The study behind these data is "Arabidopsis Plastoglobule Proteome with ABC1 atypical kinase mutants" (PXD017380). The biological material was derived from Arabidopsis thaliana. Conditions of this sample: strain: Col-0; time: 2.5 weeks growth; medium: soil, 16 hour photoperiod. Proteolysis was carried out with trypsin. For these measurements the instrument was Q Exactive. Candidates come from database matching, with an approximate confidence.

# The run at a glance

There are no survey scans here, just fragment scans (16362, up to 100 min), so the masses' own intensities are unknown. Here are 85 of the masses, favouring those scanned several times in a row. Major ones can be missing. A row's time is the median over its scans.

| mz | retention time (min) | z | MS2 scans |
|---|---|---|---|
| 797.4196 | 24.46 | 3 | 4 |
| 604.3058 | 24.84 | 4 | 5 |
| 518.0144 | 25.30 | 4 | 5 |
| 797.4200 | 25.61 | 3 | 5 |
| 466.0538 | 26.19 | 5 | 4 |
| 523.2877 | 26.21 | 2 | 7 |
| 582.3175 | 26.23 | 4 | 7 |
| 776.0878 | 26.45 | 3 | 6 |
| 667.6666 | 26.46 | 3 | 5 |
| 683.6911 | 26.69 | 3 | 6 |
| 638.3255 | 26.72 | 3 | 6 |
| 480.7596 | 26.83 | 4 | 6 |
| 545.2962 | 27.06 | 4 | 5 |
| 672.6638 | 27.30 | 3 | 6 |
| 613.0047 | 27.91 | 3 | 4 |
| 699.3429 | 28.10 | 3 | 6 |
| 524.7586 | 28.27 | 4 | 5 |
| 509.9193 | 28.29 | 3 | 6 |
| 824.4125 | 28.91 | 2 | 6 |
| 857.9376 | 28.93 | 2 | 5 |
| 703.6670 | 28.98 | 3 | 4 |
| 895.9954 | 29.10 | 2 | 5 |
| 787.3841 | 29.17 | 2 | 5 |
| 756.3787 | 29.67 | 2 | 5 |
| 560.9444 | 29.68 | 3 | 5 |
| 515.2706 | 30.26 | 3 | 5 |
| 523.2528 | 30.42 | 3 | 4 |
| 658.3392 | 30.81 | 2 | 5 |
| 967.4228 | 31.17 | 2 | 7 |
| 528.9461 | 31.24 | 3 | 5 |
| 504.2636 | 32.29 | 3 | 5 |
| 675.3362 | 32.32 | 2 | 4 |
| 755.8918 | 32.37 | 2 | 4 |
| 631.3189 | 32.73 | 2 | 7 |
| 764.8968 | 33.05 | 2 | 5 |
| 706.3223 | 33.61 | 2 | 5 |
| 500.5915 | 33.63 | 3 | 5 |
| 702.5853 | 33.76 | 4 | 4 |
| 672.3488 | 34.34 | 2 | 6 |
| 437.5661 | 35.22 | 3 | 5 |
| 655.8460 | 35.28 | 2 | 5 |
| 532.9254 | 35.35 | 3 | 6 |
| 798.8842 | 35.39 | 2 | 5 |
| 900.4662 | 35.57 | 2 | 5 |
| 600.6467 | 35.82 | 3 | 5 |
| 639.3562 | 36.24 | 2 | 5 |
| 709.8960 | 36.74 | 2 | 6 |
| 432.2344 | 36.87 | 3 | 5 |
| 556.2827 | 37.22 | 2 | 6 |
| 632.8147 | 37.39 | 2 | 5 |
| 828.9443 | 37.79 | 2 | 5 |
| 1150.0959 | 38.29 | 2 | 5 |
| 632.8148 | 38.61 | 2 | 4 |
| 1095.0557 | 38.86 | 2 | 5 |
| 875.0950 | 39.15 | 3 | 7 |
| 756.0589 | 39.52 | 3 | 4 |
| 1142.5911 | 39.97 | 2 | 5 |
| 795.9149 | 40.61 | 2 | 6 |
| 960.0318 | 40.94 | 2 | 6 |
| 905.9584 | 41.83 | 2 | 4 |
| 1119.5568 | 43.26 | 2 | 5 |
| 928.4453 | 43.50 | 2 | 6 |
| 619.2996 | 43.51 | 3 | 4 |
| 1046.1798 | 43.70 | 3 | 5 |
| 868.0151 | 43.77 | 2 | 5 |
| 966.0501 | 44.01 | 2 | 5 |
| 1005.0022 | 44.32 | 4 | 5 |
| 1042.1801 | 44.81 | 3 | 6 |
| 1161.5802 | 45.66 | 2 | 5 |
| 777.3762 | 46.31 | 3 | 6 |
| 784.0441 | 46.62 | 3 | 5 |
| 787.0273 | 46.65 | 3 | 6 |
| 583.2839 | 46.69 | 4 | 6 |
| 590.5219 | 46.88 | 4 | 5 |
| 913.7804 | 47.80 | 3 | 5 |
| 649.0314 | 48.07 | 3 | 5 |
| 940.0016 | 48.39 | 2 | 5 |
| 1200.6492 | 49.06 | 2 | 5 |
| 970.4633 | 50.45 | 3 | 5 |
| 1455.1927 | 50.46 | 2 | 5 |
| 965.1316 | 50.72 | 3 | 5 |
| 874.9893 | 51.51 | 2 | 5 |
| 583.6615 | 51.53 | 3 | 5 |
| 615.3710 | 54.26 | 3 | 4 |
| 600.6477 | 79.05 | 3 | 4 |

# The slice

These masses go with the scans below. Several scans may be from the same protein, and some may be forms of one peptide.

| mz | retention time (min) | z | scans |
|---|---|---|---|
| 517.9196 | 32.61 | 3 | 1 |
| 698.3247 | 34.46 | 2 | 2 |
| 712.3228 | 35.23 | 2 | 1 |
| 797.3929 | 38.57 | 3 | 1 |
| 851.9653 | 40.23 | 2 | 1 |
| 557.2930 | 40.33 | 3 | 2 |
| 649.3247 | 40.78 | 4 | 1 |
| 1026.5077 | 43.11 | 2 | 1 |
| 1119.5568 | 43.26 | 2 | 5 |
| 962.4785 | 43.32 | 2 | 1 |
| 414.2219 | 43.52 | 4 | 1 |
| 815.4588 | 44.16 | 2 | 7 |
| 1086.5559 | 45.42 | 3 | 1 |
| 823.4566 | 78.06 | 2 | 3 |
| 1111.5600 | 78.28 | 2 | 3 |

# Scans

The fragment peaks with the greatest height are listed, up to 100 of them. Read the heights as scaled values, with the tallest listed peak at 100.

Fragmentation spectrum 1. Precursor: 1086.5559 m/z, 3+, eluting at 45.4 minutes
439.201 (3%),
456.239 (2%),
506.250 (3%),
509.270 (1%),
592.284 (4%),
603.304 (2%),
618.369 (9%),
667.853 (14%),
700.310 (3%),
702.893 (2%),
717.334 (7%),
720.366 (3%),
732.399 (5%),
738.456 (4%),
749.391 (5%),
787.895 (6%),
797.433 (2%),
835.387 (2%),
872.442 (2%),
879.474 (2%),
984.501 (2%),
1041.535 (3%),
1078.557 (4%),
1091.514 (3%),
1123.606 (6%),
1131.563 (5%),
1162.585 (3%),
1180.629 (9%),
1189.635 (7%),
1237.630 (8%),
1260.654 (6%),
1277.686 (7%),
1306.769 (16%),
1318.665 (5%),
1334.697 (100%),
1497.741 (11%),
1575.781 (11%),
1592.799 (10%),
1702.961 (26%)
Peak assignments:
1334.697: b12
667.853: b12^2
1575.781: b15-17
1497.741: y14
1592.799: b15
1180.629: y11
618.369: y6
1237.630: y12
1277.686: b11
1189.635: b10-17
1260.654: b11-17
1123.606: y10
787.895: b15-18^2
749.391: y14^2
732.399: y7
592.284: b5-17
439.201: b3
879.474: y8
872.442: b17-17^2
Peptide call: QYFLGLEK[+57.0215]GLAGSGNPAYPGGPFFNPLGFGK
Conf.: 35%
Lower-ranked matches: QYFLGLE[+57.0215]KGLAGSGNPAYPGGPFFNPLGFGK (5%)
From: Photosystem I chlorophyll a/b-binding protein 3-1, chloroplastic (LHCA3, Q9SY97), if the peptide is right

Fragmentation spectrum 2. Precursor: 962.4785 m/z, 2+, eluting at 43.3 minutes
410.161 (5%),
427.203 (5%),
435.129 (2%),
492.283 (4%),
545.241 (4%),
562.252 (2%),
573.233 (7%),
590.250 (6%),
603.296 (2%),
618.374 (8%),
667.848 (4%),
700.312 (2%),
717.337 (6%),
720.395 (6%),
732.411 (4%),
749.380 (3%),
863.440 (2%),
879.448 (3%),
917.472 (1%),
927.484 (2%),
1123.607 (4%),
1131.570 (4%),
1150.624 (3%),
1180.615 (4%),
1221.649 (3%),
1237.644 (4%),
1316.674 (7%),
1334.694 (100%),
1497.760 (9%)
Peak assignments:
1334.694: y13
1497.760: y14
573.233: b6-17
590.250: b6
410.161: b5-17
1237.644: y12
1180.615: y11
1123.607: y10
667.848: y13^2
732.411: y7
749.380: y14^2
603.296: internal-PFFNP
Peptide call: SGNPAYPGGPFFNPLGFGK
Conf.: 90%
From: Photosystem I chlorophyll a/b-binding protein 3-1, chloroplastic (LHCA3, Q9SY97)

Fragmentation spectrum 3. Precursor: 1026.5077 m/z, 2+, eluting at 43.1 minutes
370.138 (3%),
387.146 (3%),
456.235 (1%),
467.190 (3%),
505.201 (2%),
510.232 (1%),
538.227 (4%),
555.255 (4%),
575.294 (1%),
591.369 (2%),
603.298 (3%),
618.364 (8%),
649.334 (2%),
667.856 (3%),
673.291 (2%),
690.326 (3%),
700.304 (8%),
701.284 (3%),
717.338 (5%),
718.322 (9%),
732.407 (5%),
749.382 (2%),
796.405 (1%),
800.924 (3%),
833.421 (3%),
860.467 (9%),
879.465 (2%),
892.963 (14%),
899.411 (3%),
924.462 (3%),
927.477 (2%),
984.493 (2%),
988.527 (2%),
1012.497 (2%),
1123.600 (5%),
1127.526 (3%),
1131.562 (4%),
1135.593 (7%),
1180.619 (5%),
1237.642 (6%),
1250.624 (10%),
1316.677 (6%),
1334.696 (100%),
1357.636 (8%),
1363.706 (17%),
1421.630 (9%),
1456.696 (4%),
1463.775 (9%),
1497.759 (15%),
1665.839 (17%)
Against scan 2, the neutral mass is about 128.06 Da heavier. Recurring here: that scan's y7, y10, y11, y12, y13, y13^2, y14 and y14^2. Moved by the same mass: scan 2's b6 to 718.322 (b8 here).
Peak assignments:
1334.696: y13
1665.839: y16
1497.759: y14
718.322: b8
618.364: y6
700.304: b8-18
1237.642: y12
1180.619: y11
1123.600: y10
732.407: y7
538.227: b7-17
555.255: b7
370.138: b5-17
667.856: y13^2
603.298: internal-PFFNP
833.421: y16^2
467.190: b6-17
690.326: a8
749.382: y14^2
Peptide call: AGSGNPAYPGGPFFNPLGFGK
Conf.: 90%
From: Photosystem I chlorophyll a/b-binding protein 3-1, chloroplastic (LHCA3, Q9SY97)

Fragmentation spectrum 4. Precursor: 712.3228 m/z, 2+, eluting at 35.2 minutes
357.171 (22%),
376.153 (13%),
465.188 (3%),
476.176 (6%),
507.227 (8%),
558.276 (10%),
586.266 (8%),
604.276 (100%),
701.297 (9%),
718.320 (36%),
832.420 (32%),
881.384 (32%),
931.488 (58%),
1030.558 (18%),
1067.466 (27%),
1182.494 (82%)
Peak assignments:
604.276: y6
1182.494: y10
718.320: y7
881.384: y8
1067.466: y9
701.297: y7-17
586.266: y6-18
507.227: y5
Peptide call: LQDWYNPGS[+27.9949]MGK
Conf.: 85%
From: Photosystem I chlorophyll a/b-binding protein 3-1, chloroplastic (LHCA3, Q9SY97)

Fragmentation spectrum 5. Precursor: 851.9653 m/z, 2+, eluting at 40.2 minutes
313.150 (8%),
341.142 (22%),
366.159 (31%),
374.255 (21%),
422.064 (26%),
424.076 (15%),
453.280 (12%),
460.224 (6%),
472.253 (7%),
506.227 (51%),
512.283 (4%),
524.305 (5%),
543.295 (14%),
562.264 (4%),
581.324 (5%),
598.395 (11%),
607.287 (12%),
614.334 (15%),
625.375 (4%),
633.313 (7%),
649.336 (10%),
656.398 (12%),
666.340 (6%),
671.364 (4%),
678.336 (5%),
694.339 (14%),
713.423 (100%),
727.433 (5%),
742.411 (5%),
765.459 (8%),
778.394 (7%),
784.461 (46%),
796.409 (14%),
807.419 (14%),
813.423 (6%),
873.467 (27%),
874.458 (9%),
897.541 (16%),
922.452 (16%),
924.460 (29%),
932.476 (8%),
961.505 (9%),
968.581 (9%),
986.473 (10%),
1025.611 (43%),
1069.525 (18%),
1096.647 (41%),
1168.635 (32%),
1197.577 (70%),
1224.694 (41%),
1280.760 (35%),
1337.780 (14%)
Peak assignments:
713.423: y6
784.461: y7
1025.611: y10
1096.647: y11
1224.694: y13
897.541: y8
614.334: b7-64
543.295: b6-64
1337.780: y14
607.287: b6
968.581: y9
678.336: b7
Peptide call: FAM[+15.9949]LGAAGAIAPE[+57.0215]ILGK
Conf.: 45%
Lower-ranked matches: FAM[+15.9949]LGAAGAIAPEILGK[+57.0215] (25%)
From: Photosystem I chlorophyll a/b-binding protein 3-1, chloroplastic (LHCA3, Q9SY97), if the peptide is right

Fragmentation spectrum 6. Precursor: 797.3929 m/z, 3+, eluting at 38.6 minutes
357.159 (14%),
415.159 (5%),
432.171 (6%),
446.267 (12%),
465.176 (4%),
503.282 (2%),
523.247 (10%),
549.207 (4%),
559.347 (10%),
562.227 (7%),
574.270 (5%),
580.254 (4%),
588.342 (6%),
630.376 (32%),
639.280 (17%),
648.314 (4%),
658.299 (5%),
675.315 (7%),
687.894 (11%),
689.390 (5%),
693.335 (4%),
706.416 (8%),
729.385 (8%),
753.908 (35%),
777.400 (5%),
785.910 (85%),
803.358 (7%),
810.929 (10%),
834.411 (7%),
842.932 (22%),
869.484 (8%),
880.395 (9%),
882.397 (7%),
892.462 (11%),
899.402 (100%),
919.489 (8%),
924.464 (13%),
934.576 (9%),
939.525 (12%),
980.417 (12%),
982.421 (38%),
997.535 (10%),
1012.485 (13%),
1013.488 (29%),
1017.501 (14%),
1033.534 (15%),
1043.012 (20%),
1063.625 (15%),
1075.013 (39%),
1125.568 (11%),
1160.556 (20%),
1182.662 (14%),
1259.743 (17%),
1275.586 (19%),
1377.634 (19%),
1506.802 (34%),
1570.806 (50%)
Peak assignments:
899.402: b7-18
785.910: y14^2
1570.806: y14
1075.013: y18^2
753.908: y14-64^2
1506.802: y14-64
842.932: y15^2
1043.012: y18-64^2
1182.662: y10
1017.501: y17^2
924.464: y16^2
446.267: y4
892.462: y16-64^2
997.535: y8
810.929: y15-64^2
559.347: y5
869.484: y7
706.416: y6
803.358: b6-17
834.411: y15-17^2
777.400: y14-17^2
574.270: internal-PGSM[+15.9949]GK
689.390: y6-17
Peptide call: LQDWYNPGSM[+15.9949]GKQYFLGLEK
Conf.: 98%
From: Photosystem I chlorophyll a/b-binding protein 3-1, chloroplastic (LHCA3, Q9SY97)

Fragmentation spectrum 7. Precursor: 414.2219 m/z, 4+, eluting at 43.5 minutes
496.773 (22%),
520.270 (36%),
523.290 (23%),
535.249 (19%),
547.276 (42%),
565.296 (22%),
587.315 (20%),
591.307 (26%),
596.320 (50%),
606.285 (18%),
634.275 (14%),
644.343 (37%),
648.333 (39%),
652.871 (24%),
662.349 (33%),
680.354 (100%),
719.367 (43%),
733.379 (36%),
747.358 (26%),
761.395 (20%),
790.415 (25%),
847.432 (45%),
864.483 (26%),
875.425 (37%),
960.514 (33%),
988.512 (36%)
Peak assignments:
680.354: y6
596.320: y13^2
719.367: b8
644.343: y14-17^2
733.379: y7-18
520.270: b5
662.349: y6-18
591.307: b6
864.483: y8
652.871: y14^2
523.290: y11-18^2
496.773: y10^2
565.296: y5-18
587.315: y13-18^2
Peptide call: FAMLGAAGAIAPEILGK and an aluminium ion in place of three protons (+23.958 Da), position not fixed by the fragments
Conf.: 40%
From: Photosystem I chlorophyll a/b-binding protein 3-1, chloroplastic (LHCA3, Q9SY97), if the peptide is right

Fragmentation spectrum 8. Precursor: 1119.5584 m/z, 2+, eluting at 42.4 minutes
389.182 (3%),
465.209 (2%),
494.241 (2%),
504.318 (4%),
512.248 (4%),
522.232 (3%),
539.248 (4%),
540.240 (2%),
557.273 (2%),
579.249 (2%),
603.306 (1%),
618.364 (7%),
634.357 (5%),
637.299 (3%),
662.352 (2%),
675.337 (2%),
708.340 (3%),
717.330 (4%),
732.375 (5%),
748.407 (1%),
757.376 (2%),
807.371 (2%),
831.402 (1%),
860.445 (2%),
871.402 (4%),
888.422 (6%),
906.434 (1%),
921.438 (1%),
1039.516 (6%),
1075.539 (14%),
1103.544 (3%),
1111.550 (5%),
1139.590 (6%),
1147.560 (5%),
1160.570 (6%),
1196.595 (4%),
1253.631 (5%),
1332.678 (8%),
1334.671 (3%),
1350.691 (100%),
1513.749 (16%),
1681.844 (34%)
Peak assignments:
1350.691: y13
1681.844: y16
1513.749: y14
888.422: b10
1139.590: y10
732.375: internal-PFFNP[+15.9949]L
1253.631: y12
634.357: y6
871.402: b10-17
539.248: b7-18
1196.595: y11
708.340: b9-17
522.232: internal-FFNP[+15.9949]
637.299: b8-17
389.182: internal-AYPG
540.240: b7-17
757.376: y14^2
557.273: b7
748.407: y7
Peptide call: GLAGSGNPAYPGGPFFNP[+15.9949]LGFGK
Conf.: 35%
From: Photosystem I chlorophyll a/b-binding protein 3-1, chloroplastic (LHCA3, Q9SY97), if the peptide is right

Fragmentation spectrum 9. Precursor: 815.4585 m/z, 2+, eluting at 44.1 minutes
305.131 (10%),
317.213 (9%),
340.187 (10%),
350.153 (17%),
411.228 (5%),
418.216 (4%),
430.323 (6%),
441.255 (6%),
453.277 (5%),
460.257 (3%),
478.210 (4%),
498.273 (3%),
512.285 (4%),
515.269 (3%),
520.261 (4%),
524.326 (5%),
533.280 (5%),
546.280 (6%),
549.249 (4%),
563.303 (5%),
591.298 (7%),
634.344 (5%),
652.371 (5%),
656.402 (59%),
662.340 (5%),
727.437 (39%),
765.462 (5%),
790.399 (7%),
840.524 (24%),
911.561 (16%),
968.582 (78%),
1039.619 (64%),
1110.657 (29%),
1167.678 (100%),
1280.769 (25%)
Peak assignments:
1167.678: y13
968.582: y10
1039.619: y11
656.402: y6
727.437: y7
1110.657: y12
1280.769: y14
840.524: y8
350.153: b3
911.561: y9
340.187: internal-PEI
790.399: b9
591.298: b6
563.303: a6
634.344: a7
662.340: b7
411.228: internal-IAPE
520.261: b5
Peptide call: FAMLGAAGAIAPEILGK
Conf.: 99%
From: Photosystem I chlorophyll a/b-binding protein 3-1, chloroplastic (LHCA3, Q9SY97)

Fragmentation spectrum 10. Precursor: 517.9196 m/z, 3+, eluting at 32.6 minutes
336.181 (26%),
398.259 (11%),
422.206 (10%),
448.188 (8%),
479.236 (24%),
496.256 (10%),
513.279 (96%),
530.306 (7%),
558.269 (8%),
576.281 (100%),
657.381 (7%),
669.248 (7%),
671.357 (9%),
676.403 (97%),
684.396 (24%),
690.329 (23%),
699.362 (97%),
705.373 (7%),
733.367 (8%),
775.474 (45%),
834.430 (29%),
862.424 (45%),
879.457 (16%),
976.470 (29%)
Peak assignments:
576.281: y6
699.362: b5
513.279: b4
862.424: b6
834.430: a6
976.470: b7
479.236: y5
690.329: y7
398.259: b3
422.206: y4
496.256: b4-17
558.269: y6-18
Peptide call: RLQDWYNPGSMGK
Conf.: 99%
From: Photosystem I chlorophyll a/b-binding protein 3-1, chloroplastic (LHCA3, Q9SY97)

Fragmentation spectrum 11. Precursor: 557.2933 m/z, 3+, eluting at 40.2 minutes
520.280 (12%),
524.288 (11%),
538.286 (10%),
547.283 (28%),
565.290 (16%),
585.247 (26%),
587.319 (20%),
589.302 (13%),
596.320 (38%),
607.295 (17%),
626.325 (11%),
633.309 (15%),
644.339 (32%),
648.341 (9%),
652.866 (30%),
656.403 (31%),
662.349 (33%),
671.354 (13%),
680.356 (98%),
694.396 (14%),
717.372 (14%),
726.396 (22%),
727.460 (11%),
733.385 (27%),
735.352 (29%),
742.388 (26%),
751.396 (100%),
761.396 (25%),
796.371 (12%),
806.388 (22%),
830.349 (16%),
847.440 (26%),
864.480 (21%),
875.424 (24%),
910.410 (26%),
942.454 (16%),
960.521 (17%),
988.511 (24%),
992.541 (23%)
Peak assignments:
751.396: y7
680.356: y6
596.320: y13^2
662.349: y6-18
652.866: y14^2
735.352: b8
733.385: y7-18
742.388: b9-64
992.541: y10
806.388: b9
864.480: y8
587.319: y13-18^2
607.295: b6
565.290: y5-18
717.372: y15-18^2
671.354: b8-64
Peptide call: FAM[+15.9949]LGAAGAIAPEILGK plus an aluminium ion in place of three protons (+23.958 Da), site not determined
Conf.: 90%
From: Photosystem I chlorophyll a/b-binding protein 3-1, chloroplastic (LHCA3, Q9SY97)

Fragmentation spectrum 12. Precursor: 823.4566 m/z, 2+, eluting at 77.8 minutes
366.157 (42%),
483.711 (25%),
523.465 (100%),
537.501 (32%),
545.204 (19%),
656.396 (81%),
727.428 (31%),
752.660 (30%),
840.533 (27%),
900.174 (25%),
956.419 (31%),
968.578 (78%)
Compared with scan 9, this peptide measures about 16.00 Da heavier. Shared peaks include that scan's y6, y7, y8 and y10.
Peak assignments:
656.396: y6
968.578: y10
727.428: y7
840.533: y8
Peptide call: FAM[+15.9949]LGAAGAIAPEILGK
Conf.: 90%
From: Photosystem I chlorophyll a/b-binding protein 3-1, chloroplastic (LHCA3, Q9SY97)

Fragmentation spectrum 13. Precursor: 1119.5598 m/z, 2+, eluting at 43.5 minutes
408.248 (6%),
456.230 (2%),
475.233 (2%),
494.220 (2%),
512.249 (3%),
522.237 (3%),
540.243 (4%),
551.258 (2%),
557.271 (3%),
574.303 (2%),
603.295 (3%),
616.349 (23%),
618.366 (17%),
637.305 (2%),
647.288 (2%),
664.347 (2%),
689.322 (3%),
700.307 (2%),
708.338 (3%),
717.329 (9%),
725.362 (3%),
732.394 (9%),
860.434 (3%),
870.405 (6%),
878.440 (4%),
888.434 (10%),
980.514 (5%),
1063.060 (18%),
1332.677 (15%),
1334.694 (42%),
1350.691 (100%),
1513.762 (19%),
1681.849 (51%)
Peak assignments:
1350.691: y13
1681.849: y16
1513.762: y14
618.366: y6
888.434: b10
540.243: b7-17
603.295: internal-PFFNP
860.434: a10
708.338: b9-17
557.271: b7
725.362: b9
Peptide call: GLAGSGNPAYP[+15.9949]GGPFFNPLGFGK
Conf.: 35%
From: Photosystem I chlorophyll a/b-binding protein 3-1, chloroplastic (LHCA3, Q9SY97), if the peptide is right

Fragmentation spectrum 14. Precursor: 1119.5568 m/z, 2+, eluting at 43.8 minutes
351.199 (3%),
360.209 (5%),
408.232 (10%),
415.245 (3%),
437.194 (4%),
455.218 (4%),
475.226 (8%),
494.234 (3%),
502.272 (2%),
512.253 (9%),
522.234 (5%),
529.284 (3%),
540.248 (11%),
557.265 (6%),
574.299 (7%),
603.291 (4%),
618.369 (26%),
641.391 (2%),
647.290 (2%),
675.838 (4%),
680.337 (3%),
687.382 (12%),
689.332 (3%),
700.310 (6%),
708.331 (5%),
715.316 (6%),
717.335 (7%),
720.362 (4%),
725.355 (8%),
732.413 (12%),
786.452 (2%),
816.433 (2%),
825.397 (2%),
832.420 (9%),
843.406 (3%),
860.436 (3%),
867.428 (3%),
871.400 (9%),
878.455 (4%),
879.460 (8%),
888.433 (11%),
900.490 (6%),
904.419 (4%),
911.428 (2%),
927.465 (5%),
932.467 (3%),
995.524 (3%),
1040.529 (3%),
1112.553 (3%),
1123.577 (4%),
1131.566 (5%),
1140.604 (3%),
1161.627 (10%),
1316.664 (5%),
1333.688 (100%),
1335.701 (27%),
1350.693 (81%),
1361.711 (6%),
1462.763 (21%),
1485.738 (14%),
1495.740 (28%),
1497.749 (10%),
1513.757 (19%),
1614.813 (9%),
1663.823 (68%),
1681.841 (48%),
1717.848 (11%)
Peak assignments:
1350.693: y13
1681.841: y16
618.369: y6
1513.757: y14
732.413: y7
540.248: b7-17
888.433: b10
408.232: y4
871.400: b10-17
879.460: y8
725.355: b9
557.265: b7
708.331: b9-17
675.838: y13^2
1123.577: y10
603.291: internal-PFFNP
351.199: y3
Peptide call: GLAGSGNPAYP[+15.9949]GGPFFNPLGFGK
Conf.: 35%
From: Photosystem I chlorophyll a/b-binding protein 3-1, chloroplastic (LHCA3, Q9SY97), if the peptide is right

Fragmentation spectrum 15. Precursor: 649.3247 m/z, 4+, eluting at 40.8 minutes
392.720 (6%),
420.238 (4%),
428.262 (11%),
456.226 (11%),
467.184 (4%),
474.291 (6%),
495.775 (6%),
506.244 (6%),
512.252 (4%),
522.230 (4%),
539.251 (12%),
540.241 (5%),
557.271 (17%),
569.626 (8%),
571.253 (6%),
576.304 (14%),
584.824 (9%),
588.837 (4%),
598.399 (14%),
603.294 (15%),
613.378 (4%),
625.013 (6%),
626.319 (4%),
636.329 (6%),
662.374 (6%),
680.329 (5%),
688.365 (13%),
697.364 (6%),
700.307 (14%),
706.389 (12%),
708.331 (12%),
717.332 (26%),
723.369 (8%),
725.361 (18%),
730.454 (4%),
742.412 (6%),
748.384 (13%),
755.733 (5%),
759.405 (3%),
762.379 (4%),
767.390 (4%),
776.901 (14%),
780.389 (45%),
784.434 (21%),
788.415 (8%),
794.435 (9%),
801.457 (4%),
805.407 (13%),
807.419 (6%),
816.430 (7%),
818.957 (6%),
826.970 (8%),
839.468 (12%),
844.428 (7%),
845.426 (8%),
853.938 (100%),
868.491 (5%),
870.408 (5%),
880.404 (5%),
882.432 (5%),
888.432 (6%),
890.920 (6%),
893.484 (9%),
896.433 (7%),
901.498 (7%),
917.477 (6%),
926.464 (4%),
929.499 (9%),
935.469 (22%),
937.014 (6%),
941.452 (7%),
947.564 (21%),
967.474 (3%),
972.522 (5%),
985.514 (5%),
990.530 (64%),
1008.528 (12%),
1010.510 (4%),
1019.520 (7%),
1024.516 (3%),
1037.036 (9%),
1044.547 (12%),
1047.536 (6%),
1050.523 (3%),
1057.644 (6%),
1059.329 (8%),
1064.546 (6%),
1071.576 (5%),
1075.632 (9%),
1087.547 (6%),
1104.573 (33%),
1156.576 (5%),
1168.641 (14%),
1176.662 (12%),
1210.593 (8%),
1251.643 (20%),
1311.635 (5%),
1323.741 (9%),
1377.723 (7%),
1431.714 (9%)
Peak assignments:
853.938: y16^2
990.530: y9
780.389: y7
1104.573: y10
935.469: y17^2
1251.643: y11
725.361: b9
557.271: b7
603.294: internal-PFFNP
776.901: y14^2
576.304: y5
748.384: y13^2
805.407: y15^2
708.331: b9-17
539.251: b7-18
456.226: internal-PGGPF
893.484: y8
845.426: y16-17^2
569.626: y16^3
723.369: y6
1019.520: y19^2
495.775: y9^2
888.432: b10
697.364: a9
506.244: internal-PFFN
1087.547: y10-17
972.522: y9-18
540.241: b7-17
870.408: b10-18
926.464: y17-18^2
762.379: y7-18
1010.510: y19-18^2
626.319: y11^2
967.474: b11-18
Peptide call: GLAGSGNPAYPGGPFFNPLGFGKDEK
Conf.: 99%
From: Photosystem I chlorophyll a/b-binding protein 3-1, chloroplastic (LHCA3, Q9SY97)

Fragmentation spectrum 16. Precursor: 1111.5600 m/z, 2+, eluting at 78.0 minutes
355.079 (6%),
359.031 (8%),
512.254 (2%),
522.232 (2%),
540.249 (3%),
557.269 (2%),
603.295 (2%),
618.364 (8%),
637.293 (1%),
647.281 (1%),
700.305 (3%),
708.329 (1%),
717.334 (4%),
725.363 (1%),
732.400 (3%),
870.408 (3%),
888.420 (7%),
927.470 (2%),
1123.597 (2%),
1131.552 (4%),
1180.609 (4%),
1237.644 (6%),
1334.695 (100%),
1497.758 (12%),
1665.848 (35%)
Relative to scan 3, the neutral mass is about 170.10 Da heavier. Shared peaks include that scan's y6, y7, y10, y11, y12, y13, y14 and y16. Shifted by that mass: that scan's b7 to 725.363 (b9 here), b8 to 888.420 (b10 here).
Peak assignments:
1334.695: y13
1665.848: y16
1497.758: y14
618.364: y6
888.420: b10
1237.644: y12
1180.609: y11
732.400: y7
870.408: b10-18
540.249: b7-17
1123.597: y10
603.295: internal-PFFNP
557.269: b7
725.363: b9
708.329: b9-17
637.293: b8-17
Peptide call: GLAGSGNPAYPGGPFFNPLGFGK
Conf.: 90%
From: Photosystem I chlorophyll a/b-binding protein 3-1, chloroplastic (LHCA3, Q9SY97)

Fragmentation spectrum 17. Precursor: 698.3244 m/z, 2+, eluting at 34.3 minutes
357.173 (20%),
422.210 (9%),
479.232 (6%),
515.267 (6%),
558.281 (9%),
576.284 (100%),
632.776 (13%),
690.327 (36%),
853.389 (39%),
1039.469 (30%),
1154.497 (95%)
Against scan 4, the neutral mass is about 28.00 Da lighter. Shifted by that mass: scan 4's y5 to 479.232, y6 to 576.284, y7 to 690.327, y8 to 853.389, y9 to 1039.469.
Peak assignments:
576.284: y6
1154.497: y10
853.389: y8
690.327: y7
1039.469: y9
357.173: b3
632.776: y11-18^2
422.210: y4
479.232: y5
Peptide call: LQDWYNPGSMGK
Conf.: 99%
From: Photosystem I chlorophyll a/b-binding protein 3-1, chloroplastic (LHCA3, Q9SY97)

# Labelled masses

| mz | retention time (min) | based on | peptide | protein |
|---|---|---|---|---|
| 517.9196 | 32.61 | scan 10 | RLQDWYNPGSMGK | LHCA3 |
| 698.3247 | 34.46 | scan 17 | LQDWYNPGSMGK | LHCA3 |
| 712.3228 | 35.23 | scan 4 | LQDWYNPGS[+27.9949]MGK | LHCA3 |
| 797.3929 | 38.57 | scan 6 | LQDWYNPGSM[+15.9949]GKQYFLGLEK | LHCA3 |
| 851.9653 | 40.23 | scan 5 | FAM[+15.9949]LGAAGAIAPE[+57.0215]ILGK (only a guess) | LHCA3, if the peptide is right |
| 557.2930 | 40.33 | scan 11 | FAM[+15.9949]LGAAGAIAPEILGK with an aluminium ion in place of three protons (+23.958 Da) (unlocalised) | LHCA3 |
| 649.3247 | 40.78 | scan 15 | GLAGSGNPAYPGGPFFNPLGFGKDEK | LHCA3 |
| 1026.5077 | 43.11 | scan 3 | AGSGNPAYPGGPFFNPLGFGK | LHCA3 |
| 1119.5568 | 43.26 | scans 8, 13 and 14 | GLAGSGNPAYP[+15.9949]GGPFFNPLGFGK (only a guess) | LHCA3, if the peptide is right |
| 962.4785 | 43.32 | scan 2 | SGNPAYPGGPFFNPLGFGK | LHCA3 |
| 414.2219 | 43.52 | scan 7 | FAMLGAAGAIAPEILGK and an aluminium ion in place of three protons (+23.958 Da), position not fixed by the fragments (only a guess) | LHCA3, if the peptide is right |
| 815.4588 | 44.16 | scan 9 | FAMLGAAGAIAPEILGK | LHCA3 |
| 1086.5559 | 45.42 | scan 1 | QYFLGLEK[+57.0215]GLAGSGNPAYPGGPFFNPLGFGK (only a guess) | LHCA3, if the peptide is right |
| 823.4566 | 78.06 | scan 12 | FAM[+15.9949]LGAAGAIAPEILGK | LHCA3 |
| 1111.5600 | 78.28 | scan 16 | GLAGSGNPAYPGGPFFNPLGFGK | LHCA3 |

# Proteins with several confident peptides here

- Scans 2, 3, 4, 6, 9, 10, 11, 12, 15, 16 and 17: 8 peptides of Photosystem I chlorophyll a/b-binding protein 3-1, chloroplastic (LHCA3, Q9SY97). These scans cover residues 106-122 and 170-216 of its 273 residues. Scans 1, 5, 7, 8, 13 and 14 may belong here too.